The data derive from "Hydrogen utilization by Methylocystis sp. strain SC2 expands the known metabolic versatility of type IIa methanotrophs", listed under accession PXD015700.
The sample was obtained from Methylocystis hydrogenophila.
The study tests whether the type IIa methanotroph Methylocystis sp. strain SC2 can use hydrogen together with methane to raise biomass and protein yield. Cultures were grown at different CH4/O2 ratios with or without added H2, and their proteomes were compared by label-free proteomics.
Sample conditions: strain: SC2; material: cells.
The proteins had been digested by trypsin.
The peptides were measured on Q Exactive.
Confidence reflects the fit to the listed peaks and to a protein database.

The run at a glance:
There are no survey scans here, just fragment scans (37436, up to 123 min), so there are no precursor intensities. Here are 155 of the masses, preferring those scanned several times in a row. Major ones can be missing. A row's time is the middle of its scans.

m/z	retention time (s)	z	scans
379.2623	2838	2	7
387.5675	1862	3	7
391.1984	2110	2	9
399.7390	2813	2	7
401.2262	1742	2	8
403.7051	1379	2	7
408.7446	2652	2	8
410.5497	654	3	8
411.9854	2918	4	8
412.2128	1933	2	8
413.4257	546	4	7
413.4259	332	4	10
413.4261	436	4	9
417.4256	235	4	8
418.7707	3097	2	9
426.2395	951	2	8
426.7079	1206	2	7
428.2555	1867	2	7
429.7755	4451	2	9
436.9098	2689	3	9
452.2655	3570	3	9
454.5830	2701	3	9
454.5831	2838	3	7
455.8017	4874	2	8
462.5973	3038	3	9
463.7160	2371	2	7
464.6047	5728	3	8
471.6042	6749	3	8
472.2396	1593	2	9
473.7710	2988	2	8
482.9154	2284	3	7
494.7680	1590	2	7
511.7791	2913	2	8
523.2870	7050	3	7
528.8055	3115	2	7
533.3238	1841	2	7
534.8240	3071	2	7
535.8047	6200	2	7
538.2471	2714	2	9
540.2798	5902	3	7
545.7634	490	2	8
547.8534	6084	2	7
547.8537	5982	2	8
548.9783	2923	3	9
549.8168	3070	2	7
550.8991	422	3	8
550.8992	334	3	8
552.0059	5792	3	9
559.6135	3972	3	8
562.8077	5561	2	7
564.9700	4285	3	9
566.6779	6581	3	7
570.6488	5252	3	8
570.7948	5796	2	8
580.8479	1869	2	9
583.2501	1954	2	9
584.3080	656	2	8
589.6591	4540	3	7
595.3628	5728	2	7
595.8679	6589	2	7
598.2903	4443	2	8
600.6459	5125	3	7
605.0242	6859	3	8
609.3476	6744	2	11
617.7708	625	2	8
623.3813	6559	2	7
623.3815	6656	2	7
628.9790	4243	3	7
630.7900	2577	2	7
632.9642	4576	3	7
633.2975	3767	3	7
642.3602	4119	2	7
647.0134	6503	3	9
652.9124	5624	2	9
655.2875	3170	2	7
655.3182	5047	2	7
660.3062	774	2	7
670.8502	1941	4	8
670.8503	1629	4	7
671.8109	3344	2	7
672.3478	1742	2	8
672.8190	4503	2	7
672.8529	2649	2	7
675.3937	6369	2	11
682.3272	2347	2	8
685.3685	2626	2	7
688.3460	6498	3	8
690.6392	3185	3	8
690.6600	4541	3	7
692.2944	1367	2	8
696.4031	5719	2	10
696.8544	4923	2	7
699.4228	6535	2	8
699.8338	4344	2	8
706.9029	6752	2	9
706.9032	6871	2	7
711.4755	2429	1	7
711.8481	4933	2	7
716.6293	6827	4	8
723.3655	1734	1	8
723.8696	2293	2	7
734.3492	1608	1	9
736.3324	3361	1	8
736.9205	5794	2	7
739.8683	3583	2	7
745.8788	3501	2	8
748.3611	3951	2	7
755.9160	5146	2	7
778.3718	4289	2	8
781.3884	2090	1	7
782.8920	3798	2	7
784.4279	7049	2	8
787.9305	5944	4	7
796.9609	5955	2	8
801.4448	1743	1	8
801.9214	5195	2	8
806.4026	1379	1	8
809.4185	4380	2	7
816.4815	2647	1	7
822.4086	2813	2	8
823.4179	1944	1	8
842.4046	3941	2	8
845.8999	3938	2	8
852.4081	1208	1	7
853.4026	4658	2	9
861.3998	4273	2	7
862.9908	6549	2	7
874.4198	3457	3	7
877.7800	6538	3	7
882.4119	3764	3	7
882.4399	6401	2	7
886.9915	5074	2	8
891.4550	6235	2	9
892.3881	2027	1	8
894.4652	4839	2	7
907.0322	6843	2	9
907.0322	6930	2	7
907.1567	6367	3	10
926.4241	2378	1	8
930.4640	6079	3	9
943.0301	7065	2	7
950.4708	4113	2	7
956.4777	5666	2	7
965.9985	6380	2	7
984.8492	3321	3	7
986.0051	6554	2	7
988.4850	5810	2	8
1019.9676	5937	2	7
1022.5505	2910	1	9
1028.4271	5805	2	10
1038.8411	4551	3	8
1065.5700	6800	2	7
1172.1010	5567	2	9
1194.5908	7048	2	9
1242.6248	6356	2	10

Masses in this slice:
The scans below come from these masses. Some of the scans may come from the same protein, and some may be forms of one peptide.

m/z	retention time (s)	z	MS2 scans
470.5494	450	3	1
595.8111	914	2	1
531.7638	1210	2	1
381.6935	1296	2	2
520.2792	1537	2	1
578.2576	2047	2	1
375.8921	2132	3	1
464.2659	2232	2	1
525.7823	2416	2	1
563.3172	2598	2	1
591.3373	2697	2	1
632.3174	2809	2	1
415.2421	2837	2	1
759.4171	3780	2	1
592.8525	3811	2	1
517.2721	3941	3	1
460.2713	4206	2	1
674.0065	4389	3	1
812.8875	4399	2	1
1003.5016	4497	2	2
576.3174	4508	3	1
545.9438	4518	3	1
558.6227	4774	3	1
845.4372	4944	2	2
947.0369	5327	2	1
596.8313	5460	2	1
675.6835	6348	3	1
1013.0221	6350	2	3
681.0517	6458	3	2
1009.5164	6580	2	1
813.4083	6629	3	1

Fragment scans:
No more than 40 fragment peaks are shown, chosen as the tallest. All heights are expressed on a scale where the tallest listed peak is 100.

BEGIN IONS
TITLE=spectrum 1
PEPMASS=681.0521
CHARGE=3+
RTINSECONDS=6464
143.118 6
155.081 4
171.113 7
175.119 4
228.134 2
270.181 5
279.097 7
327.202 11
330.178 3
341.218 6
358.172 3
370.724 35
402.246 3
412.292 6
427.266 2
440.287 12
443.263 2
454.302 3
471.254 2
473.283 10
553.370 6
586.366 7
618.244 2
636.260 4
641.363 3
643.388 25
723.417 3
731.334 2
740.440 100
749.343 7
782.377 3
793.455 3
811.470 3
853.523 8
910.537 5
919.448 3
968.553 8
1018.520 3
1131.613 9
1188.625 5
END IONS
Interpretation: AVVGIIGGSGVYDLPGLANIR, high, 99%
Protein: S-methyl-5'-thioadenosine phosphorylase (mtnP, A0A3G8M640, Methylocystis rosea)
Annotated peaks: 143.118: a2+, 155.081: internal PG, 171.113: b2+, 175.119: y1+, 228.134: internal NI, 270.181: b3+, 279.097: internal YD, 327.202: b4+, 341.218: internal GIIG, 370.724: y7++, 402.246: y3+, 412.292: a5+, 427.266: y8++, 440.287: b5+, 473.283: y4+, 553.370: b6+, 586.366: y5+, 643.388: y6+, 723.417: y7-NH3+, 740.440: y7+, 793.455: b10-H2O+, 811.470: b10+, 853.523: y8+, 910.537: b11+, 968.553: y9+, 1131.613: y10+, 1188.625: b13+

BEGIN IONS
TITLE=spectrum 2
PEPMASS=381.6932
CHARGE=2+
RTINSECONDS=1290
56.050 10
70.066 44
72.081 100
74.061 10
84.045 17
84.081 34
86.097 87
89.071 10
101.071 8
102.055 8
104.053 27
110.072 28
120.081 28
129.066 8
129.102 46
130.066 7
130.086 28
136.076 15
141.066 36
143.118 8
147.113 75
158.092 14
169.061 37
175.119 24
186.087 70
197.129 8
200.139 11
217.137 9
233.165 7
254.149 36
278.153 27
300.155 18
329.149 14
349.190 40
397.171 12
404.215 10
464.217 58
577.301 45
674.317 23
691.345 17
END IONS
Interpretation: ANIDAMK, high, 99%
Protein: S-methyl-5'-thioadenosine phosphorylase (mtnP, A0A3G8M640, Methylocystis rosea)
Annotated peaks: 84.081: imm(K-NH3), 86.097: imm(L/I), 104.053: imm(M), 129.102: y1-H2O+, 130.086: y1-NH3+, 147.113: y1+, 158.092: a2+, 169.061: b2-NH3+, 186.087: b2+, 278.153: y2+, 300.155: internal IDA, 349.190: y3+, 397.171: b4-NH3+, 464.217: y4+, 577.301: y5+, 674.317: y6-NH3+, 691.345: y6+

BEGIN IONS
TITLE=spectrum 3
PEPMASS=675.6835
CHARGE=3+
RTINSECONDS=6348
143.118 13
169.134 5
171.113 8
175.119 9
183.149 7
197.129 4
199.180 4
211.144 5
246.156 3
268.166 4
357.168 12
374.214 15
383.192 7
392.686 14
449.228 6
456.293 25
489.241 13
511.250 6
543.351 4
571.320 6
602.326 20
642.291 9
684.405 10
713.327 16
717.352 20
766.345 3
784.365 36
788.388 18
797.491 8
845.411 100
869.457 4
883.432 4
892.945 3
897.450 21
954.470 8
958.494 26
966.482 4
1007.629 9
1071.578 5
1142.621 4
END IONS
Interpretation: AVPVGEGAMAALLGADLDQAR, high, 99%
Protein: Malonyl CoA-acyl carrier protein transacylase (fabD, A0ABX6EHK7, Methylocystis rosea)
Annotated peaks: 143.118: a2+, 169.134: internal VP-CO, 171.113: b2+, 175.119: y1+, 197.129: internal VP, 246.156: y2+, 268.166: b3+, 374.214: y3+, 383.192: internal PVGE, 489.241: y4+, 511.250: internal PVGEGA, 602.326: y5+, 717.352: y6+, 788.388: y7+, 845.411: y8+, 883.432: b10+, 954.470: b11+, 958.494: y9+, 1071.578: y10+, 1142.621: y11+

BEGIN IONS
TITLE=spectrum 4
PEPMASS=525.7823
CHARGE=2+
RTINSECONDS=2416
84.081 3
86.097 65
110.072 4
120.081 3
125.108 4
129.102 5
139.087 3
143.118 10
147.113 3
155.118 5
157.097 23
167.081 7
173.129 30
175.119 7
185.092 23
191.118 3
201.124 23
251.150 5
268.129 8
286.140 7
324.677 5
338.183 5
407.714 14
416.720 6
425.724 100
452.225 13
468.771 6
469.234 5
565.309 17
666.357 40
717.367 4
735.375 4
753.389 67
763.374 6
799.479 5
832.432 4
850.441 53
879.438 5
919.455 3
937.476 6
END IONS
Interpretation: LSPSTINYR, high, 99%
Protein: S-methyl-5'-thioadenosine phosphorylase (mtnP, A0A3G8M640, Methylocystis rosea)
Annotated peaks: 86.097: imm(L/I), 157.097: internal SP-CO, 167.081: internal SP-H2O, 173.129: a2+, 175.119: y1+, 185.092: internal SP, 201.124: b2+, 268.129: internal PST-H2O, 286.140: internal PST, 324.677: y5-H2O++, 338.183: y2+, 416.720: y7-H2O++, 425.724: y7++, 452.225: y3+, 565.309: y4+, 666.357: y5+, 735.375: y6-H2O+, 753.389: y6+, 832.432: y7-H2O+, 850.441: y7+, 919.455: y8-H2O+, 937.476: y8+

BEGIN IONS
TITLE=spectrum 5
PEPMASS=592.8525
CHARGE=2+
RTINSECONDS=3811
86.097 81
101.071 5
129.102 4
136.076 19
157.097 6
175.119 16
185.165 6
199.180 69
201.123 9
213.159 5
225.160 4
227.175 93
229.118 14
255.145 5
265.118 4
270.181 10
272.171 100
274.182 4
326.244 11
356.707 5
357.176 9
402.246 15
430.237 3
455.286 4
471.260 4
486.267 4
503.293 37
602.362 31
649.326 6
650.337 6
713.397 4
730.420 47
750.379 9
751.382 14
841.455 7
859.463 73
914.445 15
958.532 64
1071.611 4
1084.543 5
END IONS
Interpretation: LLVEQVTGAVR, high, 99%
Protein: Malonyl CoA-acyl carrier protein transacylase (fabD, A0ABX6EHK7, Methylocystis rosea)
Annotated peaks: 86.097: imm(L/I), 101.071: imm(Q), 175.119: y1+, 185.165: internal LV-CO, 199.180: a2+, 201.123: internal VT, 213.159: internal LV, 227.175: b2+, 229.118: internal VE, 326.244: b3+, 356.707: y7-H2O++, 357.176: internal VEQ, 402.246: y4+, 430.237: y8++, 455.286: b4+, 471.260: y9-NH3++, 486.267: y5-NH3+, 503.293: y5+, 602.362: y6+, 713.397: y7-NH3+, 730.420: y7+, 841.455: y8-H2O+, 859.463: y8+, 958.532: y9+, 1071.611: y10+

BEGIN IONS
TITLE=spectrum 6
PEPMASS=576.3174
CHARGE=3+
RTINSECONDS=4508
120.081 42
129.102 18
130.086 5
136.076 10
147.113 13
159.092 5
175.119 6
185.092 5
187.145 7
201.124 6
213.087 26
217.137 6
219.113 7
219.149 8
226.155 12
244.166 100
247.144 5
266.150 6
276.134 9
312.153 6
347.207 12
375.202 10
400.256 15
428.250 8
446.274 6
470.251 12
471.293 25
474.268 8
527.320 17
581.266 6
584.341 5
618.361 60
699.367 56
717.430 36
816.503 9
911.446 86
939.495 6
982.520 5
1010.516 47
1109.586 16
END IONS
Interpretation: KGELVGDPDVVFAGVPK, high, 99%
Protein: Ribonuclease J (EHO51_00600, A0A3G8M2K1, Methylocystis rosea)
Annotated peaks: 120.081: imm(F), 129.102: y1-H2O+, 130.086: y1-NH3+, 147.113: y1+, 185.092: internal DP-CO, 213.087: internal DP, 219.113: internal FA, 219.149: internal VF-CO, 226.155: y2-H2O+, 244.166: y2+, 247.144: internal VF, 276.134: internal FAG, 312.153: internal PDV, 375.202: internal VFAG, 400.256: y4+, 428.250: b4+, 471.293: y5+, 527.320: b5+, 584.341: b6+, 618.361: y6+, 699.367: b7+, 717.430: y7+, 816.503: y8+, 911.446: b9+, 982.520: a10+, 1010.516: b10+, 1109.586: b11+

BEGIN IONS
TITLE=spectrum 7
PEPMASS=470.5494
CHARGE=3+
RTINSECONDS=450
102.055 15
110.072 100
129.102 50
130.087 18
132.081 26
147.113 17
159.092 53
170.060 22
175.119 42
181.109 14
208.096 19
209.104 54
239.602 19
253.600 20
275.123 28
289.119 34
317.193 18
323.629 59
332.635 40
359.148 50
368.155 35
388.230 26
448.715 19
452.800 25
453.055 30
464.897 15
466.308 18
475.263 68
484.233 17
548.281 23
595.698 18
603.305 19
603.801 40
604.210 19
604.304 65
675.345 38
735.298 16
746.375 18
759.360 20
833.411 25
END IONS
Interpretation: HAHC[+57.0215]ASAAESAAAR, high, 99%
Protein: AAA family ATPase (F7D13_02005, A0ABX6EG11, Methylocystis rosea)
Annotated peaks: 102.055: imm(E), 110.072: imm(H), 175.119: y1+, 181.109: a2+, 209.104: b2+, 253.600: b4++, 289.119: b5++, 317.193: y3+, 323.629: b6-H2O++, 332.635: b6++, 359.148: b7-H2O++, 368.155: b7++, 388.230: y4+, 475.263: y5+, 604.304: y6+, 675.345: y7+, 735.298: b7+, 746.375: y8+, 833.411: y9+

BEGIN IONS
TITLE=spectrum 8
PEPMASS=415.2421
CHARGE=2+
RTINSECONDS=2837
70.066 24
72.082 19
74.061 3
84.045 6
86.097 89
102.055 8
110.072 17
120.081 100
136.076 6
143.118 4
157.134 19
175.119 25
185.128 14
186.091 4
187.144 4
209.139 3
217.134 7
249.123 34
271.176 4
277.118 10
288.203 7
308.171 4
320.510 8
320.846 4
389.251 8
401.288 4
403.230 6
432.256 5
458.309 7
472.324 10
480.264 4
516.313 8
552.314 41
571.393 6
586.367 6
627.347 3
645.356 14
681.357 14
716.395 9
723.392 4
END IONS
Interpretation: LAELLDR, fairly high, 95%
Protein: Adenylate/guanylate cyclase domain-containing protein (F7D13_15955, A0ABX6EM40, Methylocystis rosea)
Annotated peaks: 84.045: imm(E-H2O), 86.097: imm(L/I), 102.055: imm(E), 157.134: a2+, 175.119: y1+, 185.128: b2+, 403.230: y3+, 516.313: y4+, 627.347: y5-H2O+, 645.356: y5+, 716.395: y6+

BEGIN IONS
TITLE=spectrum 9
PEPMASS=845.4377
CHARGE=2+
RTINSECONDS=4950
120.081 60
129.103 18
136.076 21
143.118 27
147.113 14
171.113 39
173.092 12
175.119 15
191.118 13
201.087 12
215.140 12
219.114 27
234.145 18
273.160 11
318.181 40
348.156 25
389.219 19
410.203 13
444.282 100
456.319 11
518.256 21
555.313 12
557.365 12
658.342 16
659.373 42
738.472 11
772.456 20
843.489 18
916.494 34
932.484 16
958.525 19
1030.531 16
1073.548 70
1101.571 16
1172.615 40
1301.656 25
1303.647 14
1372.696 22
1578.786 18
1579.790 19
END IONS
Interpretation: AVFAEVDDALSQPLSK, high, 99%
Protein: Malonyl CoA-acyl carrier protein transacylase (fabD, A0ABX6EHK7, Methylocystis rosea)
Annotated peaks: 120.081: imm(F), 129.103: y1-H2O+, 143.118: a2+, 147.113: y1+, 171.113: b2+, 173.092: internal AE-CO, 191.118: internal FA-CO, 201.087: internal AE, 219.114: internal FA, 234.145: y2+, 318.181: b3+, 348.156: internal FAE, 389.219: b4+, 444.282: y4+, 518.256: b5+, 555.313: y5-NH3+, 659.373: y6+, 772.456: y7+, 843.489: y8+, 958.525: y9+, 1073.548: y10+, 1172.615: y11+, 1301.656: y12+, 1372.696: y13+

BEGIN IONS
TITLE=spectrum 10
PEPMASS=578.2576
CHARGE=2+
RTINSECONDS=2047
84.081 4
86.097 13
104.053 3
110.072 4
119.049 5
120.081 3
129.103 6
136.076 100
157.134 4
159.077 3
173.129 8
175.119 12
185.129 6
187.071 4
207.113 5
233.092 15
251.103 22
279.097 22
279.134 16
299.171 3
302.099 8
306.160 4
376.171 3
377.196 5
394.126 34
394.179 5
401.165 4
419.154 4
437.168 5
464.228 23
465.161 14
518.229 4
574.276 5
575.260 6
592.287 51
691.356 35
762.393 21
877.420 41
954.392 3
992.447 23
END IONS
Interpretation: YDDAVQSAMR, high, 99%
Protein: Outer membrane protein assembly factor BamD (bamD, A0A3G8M7Z3, Methylocystis rosea)
Annotated peaks: 104.053: imm(M), 136.076: imm(Y), 159.077: internal SA, 175.119: y1+, 187.071: internal DA, 251.103: a2+, 279.097: b2+, 299.171: internal AVQ, 302.099: internal DDA, 306.160: y2+, 377.196: y3+, 394.126: b3+, 401.165: internal DDAV, 437.168: a4+, 464.228: y4+, 465.161: b4+, 574.276: y5-H2O+, 575.260: y5-NH3+, 592.287: y5+, 691.356: y6+, 762.393: y7+, 877.420: y8+, 992.447: y9+

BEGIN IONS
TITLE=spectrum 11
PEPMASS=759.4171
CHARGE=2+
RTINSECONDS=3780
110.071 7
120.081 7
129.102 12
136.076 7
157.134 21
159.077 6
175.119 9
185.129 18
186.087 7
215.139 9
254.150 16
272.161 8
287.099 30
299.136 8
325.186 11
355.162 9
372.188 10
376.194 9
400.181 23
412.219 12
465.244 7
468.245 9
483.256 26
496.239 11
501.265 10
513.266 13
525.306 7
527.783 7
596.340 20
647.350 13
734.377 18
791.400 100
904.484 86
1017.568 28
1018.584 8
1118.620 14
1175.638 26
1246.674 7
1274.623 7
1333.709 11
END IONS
Interpretation: ALSAGTIIGSGTISNR, high, 99%
Protein: Fumarylacetoacetate hydrolase family protein (F7D13_12880, A0ABX6EJ88, Methylocystis rosea)
Annotated peaks: 157.134: a2+, 159.077: internal SA, 175.119: y1+, 185.129: b2+, 215.139: internal TI, 254.150: b3-H2O+, 272.161: b3+, 325.186: b4-H2O+, 376.194: y3+, 483.256: b6-H2O+, 501.265: b6+, 596.340: b7-H2O+, 647.350: y6+, 734.377: y7+, 791.400: y8+, 904.484: y9+, 1017.568: y10+, 1118.620: y11+, 1175.638: y12+, 1246.674: y13+, 1333.709: y14+

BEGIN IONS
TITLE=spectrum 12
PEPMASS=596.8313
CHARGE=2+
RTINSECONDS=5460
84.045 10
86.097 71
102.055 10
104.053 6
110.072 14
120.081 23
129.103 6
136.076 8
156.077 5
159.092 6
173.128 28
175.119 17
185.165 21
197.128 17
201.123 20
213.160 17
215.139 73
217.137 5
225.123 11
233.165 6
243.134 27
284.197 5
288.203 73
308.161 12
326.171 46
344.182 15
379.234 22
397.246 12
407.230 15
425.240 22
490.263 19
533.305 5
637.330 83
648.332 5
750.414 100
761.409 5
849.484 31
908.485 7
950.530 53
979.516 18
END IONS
Interpretation: ELTVLFSDLR, high, 99%
Protein: Adenylate/guanylate cyclase domain-containing protein (F7D13_15955, A0ABX6EM40, Methylocystis rosea)
Annotated peaks: 84.045: imm(E-H2O), 86.097: imm(L/I), 102.055: a1+, 120.081: imm(F), 173.128: internal TV-CO, 175.119: y1+, 185.165: internal VL-CO, 201.123: internal TV, 213.160: internal VL, 215.139: a2+, 225.123: b2-H2O+, 243.134: b2+, 288.203: y2+, 326.171: b3-H2O+, 344.182: b3+, 490.263: y4+, 637.330: y5+, 750.414: y6+, 849.484: y7+, 950.530: y8+

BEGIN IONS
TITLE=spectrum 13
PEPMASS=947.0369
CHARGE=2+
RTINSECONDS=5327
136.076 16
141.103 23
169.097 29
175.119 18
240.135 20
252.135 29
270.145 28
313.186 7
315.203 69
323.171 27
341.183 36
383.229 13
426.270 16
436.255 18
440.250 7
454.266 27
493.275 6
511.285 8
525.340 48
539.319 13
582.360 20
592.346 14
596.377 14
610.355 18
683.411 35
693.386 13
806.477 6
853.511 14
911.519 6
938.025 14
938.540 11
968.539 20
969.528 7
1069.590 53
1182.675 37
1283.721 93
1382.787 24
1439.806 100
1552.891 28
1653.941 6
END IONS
Interpretation: APATLGVTLTDAVSAPLPAK, high, 99%
Protein: Adenylate/guanylate cyclase domain-containing protein (F7D13_15955, A0ABX6EM40, Methylocystis rosea)
Annotated peaks: 141.103: a2+, 169.097: b2+, 240.135: b3+, 252.135: internal PAT-H2O, 270.145: internal PAT, 313.186: a4+, 315.203: y3+, 323.171: b4-H2O+, 341.183: b4+, 383.229: internal PATL, 426.270: a5+, 436.255: b5-H2O+, 440.250: internal PATLG, 454.266: b5+, 493.275: b6-H2O+, 511.285: b6+, 525.340: y5+, 539.319: internal PATLGV, 582.360: a7+, 592.346: b7-H2O+, 596.377: y6+, 610.355: b7+, 683.411: y7+, 693.386: b8-H2O+, 806.477: b9-H2O+, 853.511: y9+, 911.519: y19++, 938.025: precursor-H2O++, 968.539: y10+, 1069.590: y11+, 1182.675: y12+, 1283.721: y13+, 1382.787: y14+, 1439.806: y15+, 1552.891: y16+, 1653.941: y17+

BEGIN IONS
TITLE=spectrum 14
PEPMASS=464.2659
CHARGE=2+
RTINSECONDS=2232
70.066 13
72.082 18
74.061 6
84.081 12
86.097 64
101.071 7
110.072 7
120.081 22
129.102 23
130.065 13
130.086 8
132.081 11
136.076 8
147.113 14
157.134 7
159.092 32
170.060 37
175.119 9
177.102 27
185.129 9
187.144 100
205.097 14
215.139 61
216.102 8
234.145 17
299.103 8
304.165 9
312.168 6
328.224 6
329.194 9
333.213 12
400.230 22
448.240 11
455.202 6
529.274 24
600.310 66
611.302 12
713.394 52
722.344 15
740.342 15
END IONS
Interpretation: TLIAEAPGR, high, 99%
Protein: Ribonuclease J (EHO51_00600, A0A3G8M2K1, Methylocystis rosea)
Annotated peaks: 70.066: imm(P), 74.061: a1+, 86.097: imm(L/I), 157.134: internal IA-CO, 175.119: y1+, 185.129: internal IA, 187.144: a2+, 215.139: b2+, 312.168: y3-NH3+, 328.224: b3+, 329.194: y3+, 400.230: y4+, 529.274: y5+, 600.310: y6+, 713.394: y7+
Probably mixed in: WEYDVSK [z=2] - 147.113: y1+, 234.145: y2+, 333.213: y3+, 448.240: y4+, 611.302: y5+, 740.342: y6+

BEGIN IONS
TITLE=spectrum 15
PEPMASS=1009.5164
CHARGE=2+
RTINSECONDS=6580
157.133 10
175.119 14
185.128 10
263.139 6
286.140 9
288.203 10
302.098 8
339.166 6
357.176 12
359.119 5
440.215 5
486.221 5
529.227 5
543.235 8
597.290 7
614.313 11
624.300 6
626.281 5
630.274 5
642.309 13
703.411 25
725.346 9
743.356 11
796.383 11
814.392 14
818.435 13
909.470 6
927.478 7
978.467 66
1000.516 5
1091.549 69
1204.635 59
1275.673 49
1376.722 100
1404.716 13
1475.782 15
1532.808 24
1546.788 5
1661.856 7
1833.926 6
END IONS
Interpretation: ALGDEGVTALIC[+57.0215]DSTNILR, high, 99%
Protein: Ribonuclease J (EHO51_00600, A0A3G8M2K1, Methylocystis rosea)
Annotated peaks: 157.133: a2+, 175.119: y1+, 185.128: b2+, 286.140: internal LGD, 288.203: y2+, 302.098: internal GDE, 339.166: b4-H2O+, 357.176: b4+, 359.119: internal GDEG, 486.221: b5+, 614.313: a7+, 624.300: b7-H2O+, 642.309: b7+, 703.411: y6+, 725.346: b8-H2O+, 743.356: b8+, 796.383: b9-H2O+, 814.392: b9+, 818.435: y7+, 909.470: b10-H2O+, 927.478: b10+, 978.467: y8+, 1000.516: precursor-H2O++, 1091.549: y9+, 1204.635: y10+, 1275.673: y11+, 1376.722: y12+, 1475.782: y13+, 1532.808: y14+, 1661.856: y15+

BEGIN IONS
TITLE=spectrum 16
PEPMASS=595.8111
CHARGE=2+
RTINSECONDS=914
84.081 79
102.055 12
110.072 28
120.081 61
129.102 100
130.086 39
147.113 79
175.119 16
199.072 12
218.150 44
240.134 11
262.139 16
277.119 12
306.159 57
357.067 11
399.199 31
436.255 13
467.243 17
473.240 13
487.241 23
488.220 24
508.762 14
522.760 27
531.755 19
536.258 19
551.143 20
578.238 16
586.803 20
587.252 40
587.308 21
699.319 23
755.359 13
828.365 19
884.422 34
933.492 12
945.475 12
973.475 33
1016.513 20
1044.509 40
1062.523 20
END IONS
Interpretation: KEDRPEAFAK, high, 99%
Protein: C-type cytochrome, methanol metabolism-related (F7D13_10895, A0ABX6EP56, Methylocystis rosea)
Annotated peaks: 84.081: imm(K-NH3), 102.055: imm(E), 120.081: imm(F), 129.102: y1-H2O+, 130.086: y1-NH3+, 147.113: y1+, 218.150: y2+, 240.134: b2-H2O+, 436.255: y4+, 467.243: y8++, 487.241: b8++, 522.760: b9++, 586.803: precursor-H2O++, 587.308: precursor-H2O++ iso1, 945.475: a8+, 973.475: b8+, 1016.513: a9+, 1044.509: b9+, 1062.523: y9+
Probably mixed in: ESFEYHHDK [z=2] - 262.139: y2+, 399.199: y3+, 536.258: y4+, 699.319: y5+, 828.365: y6+

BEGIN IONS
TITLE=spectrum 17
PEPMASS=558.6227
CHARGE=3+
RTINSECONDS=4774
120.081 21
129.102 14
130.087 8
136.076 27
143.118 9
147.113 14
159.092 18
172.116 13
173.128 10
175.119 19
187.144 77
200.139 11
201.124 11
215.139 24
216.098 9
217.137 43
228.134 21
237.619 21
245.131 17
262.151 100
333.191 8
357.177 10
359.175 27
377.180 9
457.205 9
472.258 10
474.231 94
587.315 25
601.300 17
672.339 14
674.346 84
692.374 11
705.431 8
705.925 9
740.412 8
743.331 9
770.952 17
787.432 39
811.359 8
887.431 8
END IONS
Interpretation: MINLEASQLSLPDSR, high, 99%
Protein: Yip1 domain-containing protein (EHO51_15175, A0A3G8MAV3, Methylocystis rosea)
Annotated peaks: 173.128: internal LS-CO, 175.119: y1+, 200.139: internal IN-CO, 201.124: internal LS, 216.098: internal SQ, 217.137: a2+, 228.134: internal IN, 237.619: y4++, 245.131: b2+, 262.151: y2+, 357.177: internal NLE, 359.175: b3+, 377.180: y3+, 457.205: y4-NH3+, 472.258: b4+, 474.231: y4+, 587.315: y5+, 601.300: b5+, 672.339: b6+, 674.346: y6+, 787.432: y7+, 887.431: b8+

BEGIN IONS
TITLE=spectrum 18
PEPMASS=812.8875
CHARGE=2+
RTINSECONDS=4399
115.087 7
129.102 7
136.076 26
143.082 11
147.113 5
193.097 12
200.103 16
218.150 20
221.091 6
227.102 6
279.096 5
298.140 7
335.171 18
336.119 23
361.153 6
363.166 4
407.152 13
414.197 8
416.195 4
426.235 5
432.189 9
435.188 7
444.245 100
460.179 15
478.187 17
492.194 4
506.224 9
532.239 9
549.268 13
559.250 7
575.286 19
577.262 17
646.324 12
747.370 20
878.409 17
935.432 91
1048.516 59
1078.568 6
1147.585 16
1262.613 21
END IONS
Interpretation: AAGYDVIGMTAMPEAK, high, 99%
Protein: S-methyl-5'-thioadenosine phosphorylase (mtnP, A0A3G8M640, Methylocystis rosea)
Annotated peaks: 115.087: a2+, 129.102: y1-H2O+, 136.076: imm(Y), 143.082: b2+, 147.113: y1+, 193.097: internal GY-CO, 200.103: b3+, 218.150: y2+, 221.091: internal GY, 227.102: internal PE, 279.096: internal YD, 298.140: internal PEA, 335.171: a4+, 336.119: internal GYD, 361.153: internal GMTA, 363.166: b4+, 426.235: y4-H2O+, 435.188: internal GYDV, 444.245: y4+, 460.179: b5-H2O+, 549.268: a6+, 559.250: b6-H2O+, 575.286: y5+, 577.262: b6+, 646.324: y6+, 747.370: b8+, 878.409: b9+, 935.432: y9+, 1048.516: y10+, 1147.585: y11+, 1262.613: y12+

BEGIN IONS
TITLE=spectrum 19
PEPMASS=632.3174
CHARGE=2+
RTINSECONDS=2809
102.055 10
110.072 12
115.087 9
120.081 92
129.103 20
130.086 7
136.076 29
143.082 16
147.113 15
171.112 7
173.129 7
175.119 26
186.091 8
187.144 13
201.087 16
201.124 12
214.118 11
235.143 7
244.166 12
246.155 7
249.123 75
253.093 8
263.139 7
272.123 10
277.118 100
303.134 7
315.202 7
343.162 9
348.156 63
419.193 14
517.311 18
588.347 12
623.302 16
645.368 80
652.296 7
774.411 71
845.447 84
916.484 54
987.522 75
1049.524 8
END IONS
Interpretation: FEAAAEGASALAR, high, 99%
Protein: Adenylate/guanylate cyclase domain-containing protein (F7D13_15955, A0ABX6EM40, Methylocystis rosea)
Annotated peaks: 102.055: imm(E), 115.087: internal AA-CO, 120.081: imm(F), 143.082: internal AA, 175.119: y1+, 201.087: internal EA, 214.118: internal AAA, 246.155: y2+, 249.123: a2+, 272.123: internal EAA, 277.118: b2+, 343.162: internal EAAA, 348.156: b3+, 419.193: b4+, 517.311: y5+, 588.347: y6+, 645.368: y7+, 774.411: y8+, 845.447: y9+, 916.484: y10+, 987.522: y11+

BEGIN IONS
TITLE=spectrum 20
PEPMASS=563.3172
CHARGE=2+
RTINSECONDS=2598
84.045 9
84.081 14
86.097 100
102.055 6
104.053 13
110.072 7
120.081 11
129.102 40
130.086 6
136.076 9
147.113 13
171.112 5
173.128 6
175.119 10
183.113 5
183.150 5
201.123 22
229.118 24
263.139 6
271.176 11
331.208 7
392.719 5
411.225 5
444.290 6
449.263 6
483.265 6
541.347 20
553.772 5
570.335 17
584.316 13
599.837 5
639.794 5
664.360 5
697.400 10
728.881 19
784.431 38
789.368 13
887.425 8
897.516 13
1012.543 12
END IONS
Interpretation: IDISLTHAGAK, high, 99%
Protein: Ribonuclease J (EHO51_00600, A0A3G8M2K1, Methylocystis rosea)
Annotated peaks: 84.081: imm(K-NH3), 86.097: imm(L/I), 110.072: imm(H), 129.102: y1-H2O+, 130.086: y1-NH3+, 147.113: y1+, 201.123: a2+, 229.118: b2+, 392.719: y8++, 411.225: b4-H2O+, 449.263: y9++, 483.265: y5+, 584.316: y6+, 697.400: y7+, 784.431: y8+, 897.516: y9+, 1012.543: y10+

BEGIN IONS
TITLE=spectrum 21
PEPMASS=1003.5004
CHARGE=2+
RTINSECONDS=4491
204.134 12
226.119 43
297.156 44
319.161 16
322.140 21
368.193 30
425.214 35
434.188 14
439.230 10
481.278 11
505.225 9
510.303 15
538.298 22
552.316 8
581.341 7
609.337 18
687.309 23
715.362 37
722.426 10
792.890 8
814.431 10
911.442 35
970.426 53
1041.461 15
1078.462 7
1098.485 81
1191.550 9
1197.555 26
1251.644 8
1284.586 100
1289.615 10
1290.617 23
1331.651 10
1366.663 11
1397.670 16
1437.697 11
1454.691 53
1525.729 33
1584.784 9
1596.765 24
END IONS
Interpretation: no confident match

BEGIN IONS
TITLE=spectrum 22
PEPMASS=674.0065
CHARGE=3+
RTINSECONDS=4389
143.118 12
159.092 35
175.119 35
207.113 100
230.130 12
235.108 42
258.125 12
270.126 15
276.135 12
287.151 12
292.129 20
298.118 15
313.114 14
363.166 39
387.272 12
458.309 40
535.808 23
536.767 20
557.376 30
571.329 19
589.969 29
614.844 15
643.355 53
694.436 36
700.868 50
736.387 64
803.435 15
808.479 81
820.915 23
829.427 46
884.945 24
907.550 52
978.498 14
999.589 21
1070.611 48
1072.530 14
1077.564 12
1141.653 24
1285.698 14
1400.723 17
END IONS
Interpretation: AYQWADGSAYVNHVALVR, high, 99%
Protein: Fumarylacetoacetate hydrolase family protein (F7D13_12880, A0ABX6EJ88, Methylocystis rosea)
Annotated peaks: 159.092: imm(W), 175.119: y1+, 207.113: a2+, 230.130: internal WA-CO, 235.108: b2+, 258.125: internal WA, 292.129: internal YQ, 363.166: b3+, 387.272: y3+, 458.309: y4+, 535.808: y9++, 557.376: y5+, 571.329: y10++, 614.844: y11++, 643.355: y12++, 694.436: y6+, 700.868: y13++, 736.387: y14++, 808.479: y7+, 820.915: y15-NH3++, 829.427: y15++, 884.945: y16-NH3++, 907.550: y8+, 1070.611: y9+, 1141.653: y10+, 1285.698: y12+, 1400.723: y13+

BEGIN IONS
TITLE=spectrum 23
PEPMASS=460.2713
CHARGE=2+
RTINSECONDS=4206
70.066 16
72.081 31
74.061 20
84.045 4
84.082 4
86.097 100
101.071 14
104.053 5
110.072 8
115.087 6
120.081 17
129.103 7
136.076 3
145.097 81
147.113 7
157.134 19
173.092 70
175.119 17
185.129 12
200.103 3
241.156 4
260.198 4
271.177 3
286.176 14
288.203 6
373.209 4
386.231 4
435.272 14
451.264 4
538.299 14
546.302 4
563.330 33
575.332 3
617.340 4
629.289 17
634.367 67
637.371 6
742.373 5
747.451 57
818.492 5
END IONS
Interpretation: TALAQFLR, high, 99%
Protein: rRNA methylase (F7D13_01020, A0ABX6EDG4, Methylocystis rosea)
Annotated peaks: 74.061: a1+, 84.045: imm(Q-NH3), 86.097: imm(L/I), 101.071: imm(Q), 120.081: imm(F), 145.097: a2+, 157.134: internal AL-CO, 173.092: b2+, 175.119: y1+, 185.129: internal AL, 200.103: internal AQ, 271.177: y2-NH3+, 286.176: b3+, 288.203: y2+, 435.272: y3+, 451.264: precursor-H2O++, 546.302: y4-NH3+, 563.330: y4+, 617.340: y5-NH3+, 634.367: y5+, 747.451: y6+, 818.492: y7+

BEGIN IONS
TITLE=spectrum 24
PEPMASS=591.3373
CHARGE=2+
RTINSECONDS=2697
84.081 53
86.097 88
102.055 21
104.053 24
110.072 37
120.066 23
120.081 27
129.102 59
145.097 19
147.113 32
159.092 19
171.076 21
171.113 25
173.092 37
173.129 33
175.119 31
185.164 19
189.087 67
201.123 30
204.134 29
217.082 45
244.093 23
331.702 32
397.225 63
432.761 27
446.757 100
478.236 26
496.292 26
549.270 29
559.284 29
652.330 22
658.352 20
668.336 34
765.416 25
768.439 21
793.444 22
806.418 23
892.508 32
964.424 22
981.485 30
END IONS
Interpretation: KPTVHVMVVAT, fairly high, 95%
Protein: Ribonuclease J (EHO51_00600, A0A3G8M2K1, Methylocystis rosea)
Annotated peaks: 84.081: imm(K-NH3), 102.055: y1-H2O+, 104.053: imm(M), 110.072: imm(H), 120.066: y1+, 173.092: y2-H2O+, 331.702: b6++, 397.225: b7++, 446.757: b8++, 496.292: b9++, 793.444: b7+, 892.508: b8+

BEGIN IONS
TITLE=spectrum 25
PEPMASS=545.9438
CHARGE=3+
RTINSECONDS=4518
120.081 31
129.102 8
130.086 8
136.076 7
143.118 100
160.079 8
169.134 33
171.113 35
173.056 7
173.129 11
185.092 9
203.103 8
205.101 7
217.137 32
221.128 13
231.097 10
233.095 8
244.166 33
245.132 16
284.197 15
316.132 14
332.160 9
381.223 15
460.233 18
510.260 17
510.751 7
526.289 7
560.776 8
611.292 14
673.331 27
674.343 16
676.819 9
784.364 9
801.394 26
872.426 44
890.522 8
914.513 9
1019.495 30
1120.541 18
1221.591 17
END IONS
Interpretation: GLLMTTFAQYEHPK, high, 99%
Protein: Outer membrane protein assembly factor BamD (bamD, A0A3G8M7Z3, Methylocystis rosea)
Annotated peaks: 120.081: imm(F), 129.102: y1-H2O+, 130.086: y1-NH3+, 136.076: imm(Y), 143.118: a2+, 171.113: b2+, 185.092: internal TT-H2O, 203.103: internal TT, 205.101: internal MT-CO, 217.137: internal LM-CO, 233.095: internal MT, 244.166: y2+, 245.132: internal LM, 284.197: b3+, 381.223: y3+, 560.776: y9++, 611.292: y10++, 673.331: y5+, 676.819: y11++, 784.364: y6-NH3+, 801.394: y6+, 872.426: y7+, 1019.495: y8+, 1120.541: y9+, 1221.591: y10+

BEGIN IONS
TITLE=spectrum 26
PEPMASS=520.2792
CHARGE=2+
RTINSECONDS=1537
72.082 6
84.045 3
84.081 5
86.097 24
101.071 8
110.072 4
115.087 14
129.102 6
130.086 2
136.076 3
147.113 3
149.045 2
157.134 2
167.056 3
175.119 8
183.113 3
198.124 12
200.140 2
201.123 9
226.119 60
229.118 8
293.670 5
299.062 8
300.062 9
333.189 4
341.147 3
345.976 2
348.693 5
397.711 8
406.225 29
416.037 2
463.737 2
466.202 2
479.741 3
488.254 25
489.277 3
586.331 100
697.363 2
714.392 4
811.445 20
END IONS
Interpretation: IDPQPGVGTR, high, 99%
Protein: Ribonuclease J (EHO51_00600, A0A3G8M2K1, Methylocystis rosea)
Annotated peaks: 72.082: imm(V), 84.045: imm(Q-NH3), 86.097: imm(L/I), 101.071: imm(Q), 175.119: y1+, 198.124: internal PQ-CO, 201.123: a2+, 226.119: internal PQ, 229.118: b2+, 293.670: y6++, 333.189: y3+, 341.147: internal DPQ, 348.693: y7-H2O++, 397.711: y8-NH3++, 406.225: y8++, 463.737: y9++, 489.277: y5+, 586.331: y6+, 697.363: y7-NH3+, 714.392: y7+, 811.445: y8+

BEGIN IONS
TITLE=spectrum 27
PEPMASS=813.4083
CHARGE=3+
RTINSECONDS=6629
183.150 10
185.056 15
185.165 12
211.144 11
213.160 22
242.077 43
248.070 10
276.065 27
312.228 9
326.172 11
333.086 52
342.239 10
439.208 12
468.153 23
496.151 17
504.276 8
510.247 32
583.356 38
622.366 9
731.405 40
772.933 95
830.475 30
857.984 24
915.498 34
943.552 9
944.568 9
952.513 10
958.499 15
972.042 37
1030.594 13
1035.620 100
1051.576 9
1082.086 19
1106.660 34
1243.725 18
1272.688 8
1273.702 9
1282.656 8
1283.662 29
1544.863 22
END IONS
Interpretation: DC[+57.0215]GYLDGLPGFHAPELLPTLPR, fairly high, 90%
Protein: Ribonuclease J (EHO51_00600, A0A3G8M2K1, Methylocystis rosea)
Annotated peaks: 183.150: internal LP-CO, 211.144: internal LP, 248.070: a2+, 276.065: b2+, 333.086: b3+, 439.208: internal PGFH, 468.153: a4+, 496.151: b4+, 510.247: internal PGFHA, 583.356: y5+, 622.366: y11++, 772.933: y14++, 857.984: y16++, 915.498: y17++, 972.042: y18++, 1035.620: y9+, 1082.086: y20++, 1106.660: y10+, 1243.725: y11+, 1544.863: y14+

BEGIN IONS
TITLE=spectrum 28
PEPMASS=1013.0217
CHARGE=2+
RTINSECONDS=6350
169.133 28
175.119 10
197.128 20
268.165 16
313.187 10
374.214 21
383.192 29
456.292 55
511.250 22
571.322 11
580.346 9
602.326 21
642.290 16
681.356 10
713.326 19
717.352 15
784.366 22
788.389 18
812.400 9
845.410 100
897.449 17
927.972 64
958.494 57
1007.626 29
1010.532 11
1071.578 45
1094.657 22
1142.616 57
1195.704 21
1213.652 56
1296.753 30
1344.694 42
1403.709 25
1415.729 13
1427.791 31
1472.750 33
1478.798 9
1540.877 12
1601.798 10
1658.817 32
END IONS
Same neutral mass as scan 3, at another charge and at about the same time. The peaks in common include that scan's y3+, y5+, y6+, y7+, y8+, y9+, y10+ and y11+.
Interpretation: AVPVGEGAMAALLGADLDQAR, high, 99%
Protein: Malonyl CoA-acyl carrier protein transacylase (fabD, A0ABX6EHK7, Methylocystis rosea)
Annotated peaks: 169.133: internal VP-CO, 175.119: y1+, 197.128: internal VP, 268.165: b3+, 374.214: y3+, 383.192: internal PVGE, 511.250: internal PVGEGA, 602.326: y5+, 681.356: b8+, 717.352: y6+, 788.389: y7+, 812.400: b9+, 845.410: y8+, 927.972: y19++, 958.494: y9+, 1071.578: y10+, 1142.616: y11+, 1213.652: y12+, 1344.694: y13+, 1415.729: y14+, 1472.750: y15+, 1601.798: y16+, 1658.817: y17+

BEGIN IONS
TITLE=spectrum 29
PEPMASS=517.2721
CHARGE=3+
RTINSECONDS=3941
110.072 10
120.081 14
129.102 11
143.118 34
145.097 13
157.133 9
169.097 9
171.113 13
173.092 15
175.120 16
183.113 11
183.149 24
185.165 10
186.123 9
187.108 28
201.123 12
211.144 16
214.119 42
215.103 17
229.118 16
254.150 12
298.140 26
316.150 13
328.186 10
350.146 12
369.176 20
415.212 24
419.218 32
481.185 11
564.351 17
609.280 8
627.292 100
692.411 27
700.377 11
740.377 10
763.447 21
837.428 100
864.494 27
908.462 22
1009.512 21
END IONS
Interpretation: none found

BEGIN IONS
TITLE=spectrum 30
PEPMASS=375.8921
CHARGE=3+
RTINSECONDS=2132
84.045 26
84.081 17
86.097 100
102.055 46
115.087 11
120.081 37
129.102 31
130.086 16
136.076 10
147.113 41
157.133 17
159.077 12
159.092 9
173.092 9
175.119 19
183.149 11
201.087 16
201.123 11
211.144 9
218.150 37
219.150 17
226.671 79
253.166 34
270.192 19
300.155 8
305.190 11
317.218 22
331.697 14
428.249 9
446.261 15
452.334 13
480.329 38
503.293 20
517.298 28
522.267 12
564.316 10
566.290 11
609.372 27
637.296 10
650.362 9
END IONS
Interpretation: LRPLEAEVAK, high, 99%
Protein: Carbohydrate porin (F7D13_01985, A0ABX6EG17, Methylocystis rosea)
Annotated peaks: 84.045: imm(E-H2O), 84.081: imm(K-NH3), 86.097: imm(L/I), 102.055: imm(E), 129.102: y1-H2O+, 130.086: y1-NH3+, 147.113: y1+, 173.092: internal EA-CO, 175.119: b3-H2O++, 183.149: internal PL-CO, 201.087: internal EA, 201.123: y2-NH3+, 211.144: internal PL, 218.150: y2+, 253.166: b2-NH3+, 270.192: b2+, 300.155: internal AEV, 305.190: b5++, 317.218: y3+, 428.249: y4-H2O+, 446.261: y4+, 452.334: a4+, 480.329: b4+, 517.298: y5+, 609.372: b5+

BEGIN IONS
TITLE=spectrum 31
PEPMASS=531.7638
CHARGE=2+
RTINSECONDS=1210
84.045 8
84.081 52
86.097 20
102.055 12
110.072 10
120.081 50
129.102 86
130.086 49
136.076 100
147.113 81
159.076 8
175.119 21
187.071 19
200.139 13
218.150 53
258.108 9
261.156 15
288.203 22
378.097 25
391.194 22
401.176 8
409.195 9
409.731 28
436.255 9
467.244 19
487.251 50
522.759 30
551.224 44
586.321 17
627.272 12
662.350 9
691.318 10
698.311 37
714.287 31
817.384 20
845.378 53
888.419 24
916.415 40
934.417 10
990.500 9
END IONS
Against scan 16, this peptide measures about 128.09 Da lighter. Shared peaks include scan 16's y1+, y2+, y4+ and y8++. Shifted by that mass: scan 16's b8+ to 845.378 (b7+ here), b9+ to 916.415 (b8+ here).
Interpretation: EDRPEAFAK, high, 99%
Protein: C-type cytochrome, methanol metabolism-related (F7D13_10895, A0ABX6EP56, Methylocystis rosea)
Annotated peaks: 84.045: imm(E-H2O), 84.081: imm(K-NH3), 102.055: a1+, 120.081: imm(F), 129.102: y1-H2O+, 130.086: y1-NH3+, 147.113: y1+, 200.139: y2-H2O+, 218.150: y2+, 401.176: b3+, 409.731: y7++, 436.255: y4+, 467.244: y8++, 522.759: precursor-H2O++, 627.272: b5+, 662.350: y6+, 698.311: b6+, 817.384: a7+, 845.378: b7+, 888.419: a8+, 916.415: b8+

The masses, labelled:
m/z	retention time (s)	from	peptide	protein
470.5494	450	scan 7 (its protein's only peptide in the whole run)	HAHC[+57.0215]ASAAESAAAR	AAA family ATPase (A0ABX6EG11) (rests on one peptide)
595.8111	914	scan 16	KEDRPEAFAK	C-type cytochrome, methanol metabolism-related (A0ABX6EP56)
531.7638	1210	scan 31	EDRPEAFAK	C-type cytochrome, methanol metabolism-related (A0ABX6EP56)
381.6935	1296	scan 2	ANIDAMK	mtnP
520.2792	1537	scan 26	IDPQPGVGTR	Ribonuclease J (A0A3G8M2K1)
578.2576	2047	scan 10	YDDAVQSAMR	bamD
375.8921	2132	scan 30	LRPLEAEVAK	Carbohydrate porin (A0ABX6EG17)
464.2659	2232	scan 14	TLIAEAPGR	Ribonuclease J (A0A3G8M2K1)
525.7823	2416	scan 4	LSPSTINYR	mtnP
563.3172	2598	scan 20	IDISLTHAGAK	Ribonuclease J (A0A3G8M2K1)
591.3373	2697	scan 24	KPTVHVMVVAT	Ribonuclease J (A0A3G8M2K1)
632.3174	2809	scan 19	FEAAAEGASALAR	Adenylate/guanylate cyclase domain-containing protein (A0ABX6EM40)
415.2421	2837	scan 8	LAELLDR	Adenylate/guanylate cyclase domain-containing protein (A0ABX6EM40)
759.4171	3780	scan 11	ALSAGTIIGSGTISNR	Fumarylacetoacetate hydrolase family protein (A0ABX6EJ88)
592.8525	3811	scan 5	LLVEQVTGAVR	fabD
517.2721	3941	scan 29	unassigned	-
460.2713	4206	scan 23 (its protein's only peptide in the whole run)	TALAQFLR	rRNA methylase (A0ABX6EDG4) (rests on one peptide)
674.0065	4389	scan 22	AYQWADGSAYVNHVALVR	Fumarylacetoacetate hydrolase family protein (A0ABX6EJ88)
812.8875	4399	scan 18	AAGYDVIGMTAMPEAK	mtnP
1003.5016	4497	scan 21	unassigned	-
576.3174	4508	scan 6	KGELVGDPDVVFAGVPK	Ribonuclease J (A0A3G8M2K1)
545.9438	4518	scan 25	GLLMTTFAQYEHPK	bamD
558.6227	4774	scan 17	MINLEASQLSLPDSR	Yip1 domain-containing protein (A0A3G8MAV3)
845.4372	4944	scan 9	AVFAEVDDALSQPLSK	fabD
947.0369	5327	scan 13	APATLGVTLTDAVSAPLPAK	Adenylate/guanylate cyclase domain-containing protein (A0ABX6EM40)
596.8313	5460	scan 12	ELTVLFSDLR	Adenylate/guanylate cyclase domain-containing protein (A0ABX6EM40)
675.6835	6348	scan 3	AVPVGEGAMAALLGADLDQAR	fabD
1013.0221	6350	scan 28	AVPVGEGAMAALLGADLDQAR	fabD
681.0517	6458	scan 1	AVVGIIGGSGVYDLPGLANIR	mtnP
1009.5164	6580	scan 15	ALGDEGVTALIC[+57.0215]DSTNILR	Ribonuclease J (A0A3G8M2K1)
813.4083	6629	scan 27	DC[+57.0215]GYLDGLPGFHAPELLPTLPR	Ribonuclease J (A0A3G8M2K1)

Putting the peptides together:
- Scans 1, 2, 4 and 18: 4 peptides of S-methyl-5'-thioadenosine phosphorylase (mtnP, A0A3G8M640, Methylocystis rosea). These scans cover residues 4-24, 61-76 and 177-192 of its 294 residues.
- Scans 3, 5, 9 and 28: 3 peptides of Malonyl CoA-acyl carrier protein transacylase (fabD, A0ABX6EHK7, Methylocystis rosea). These scans cover residues 30-45, 127-147 and 251-261 of its 315 residues.
- Scans 6, 14, 15, 20, 24, 26 and 27: 7 peptides of Ribonuclease J (EHO51_00600, A0A3G8M2K1, Methylocystis rosea). These scans cover residues 120-130, 170-179, 187-205, 221-229, 272-293, 477-493 and 546-556 of its 556 residues.
- Scans 8, 12, 13 and 19: 4 peptides of Adenylate/guanylate cyclase domain-containing protein (F7D13_15955, A0ABX6EM40, Methylocystis rosea). These scans cover residues 78-84, 144-163, 472-481 and 688-700 of its 738 residues.
- Scans 10 and 25: 2 peptides of Outer membrane protein assembly factor BamD (bamD, A0A3G8M7Z3, Methylocystis rosea). These scans cover residues 95-118 of its 299 residues.
- Scans 11 and 22: 2 peptides of Fumarylacetoacetate hydrolase family protein (F7D13_12880, A0ABX6EJ88, Methylocystis rosea). These scans cover residues 77-94 and 252-267 of its 339 residues.
- Scans 16 and 31: 2 peptides of C-type cytochrome, methanol metabolism-related (F7D13_10895, A0ABX6EP56, Methylocystis rosea). These scans cover residues 137-146 of its 155 residues.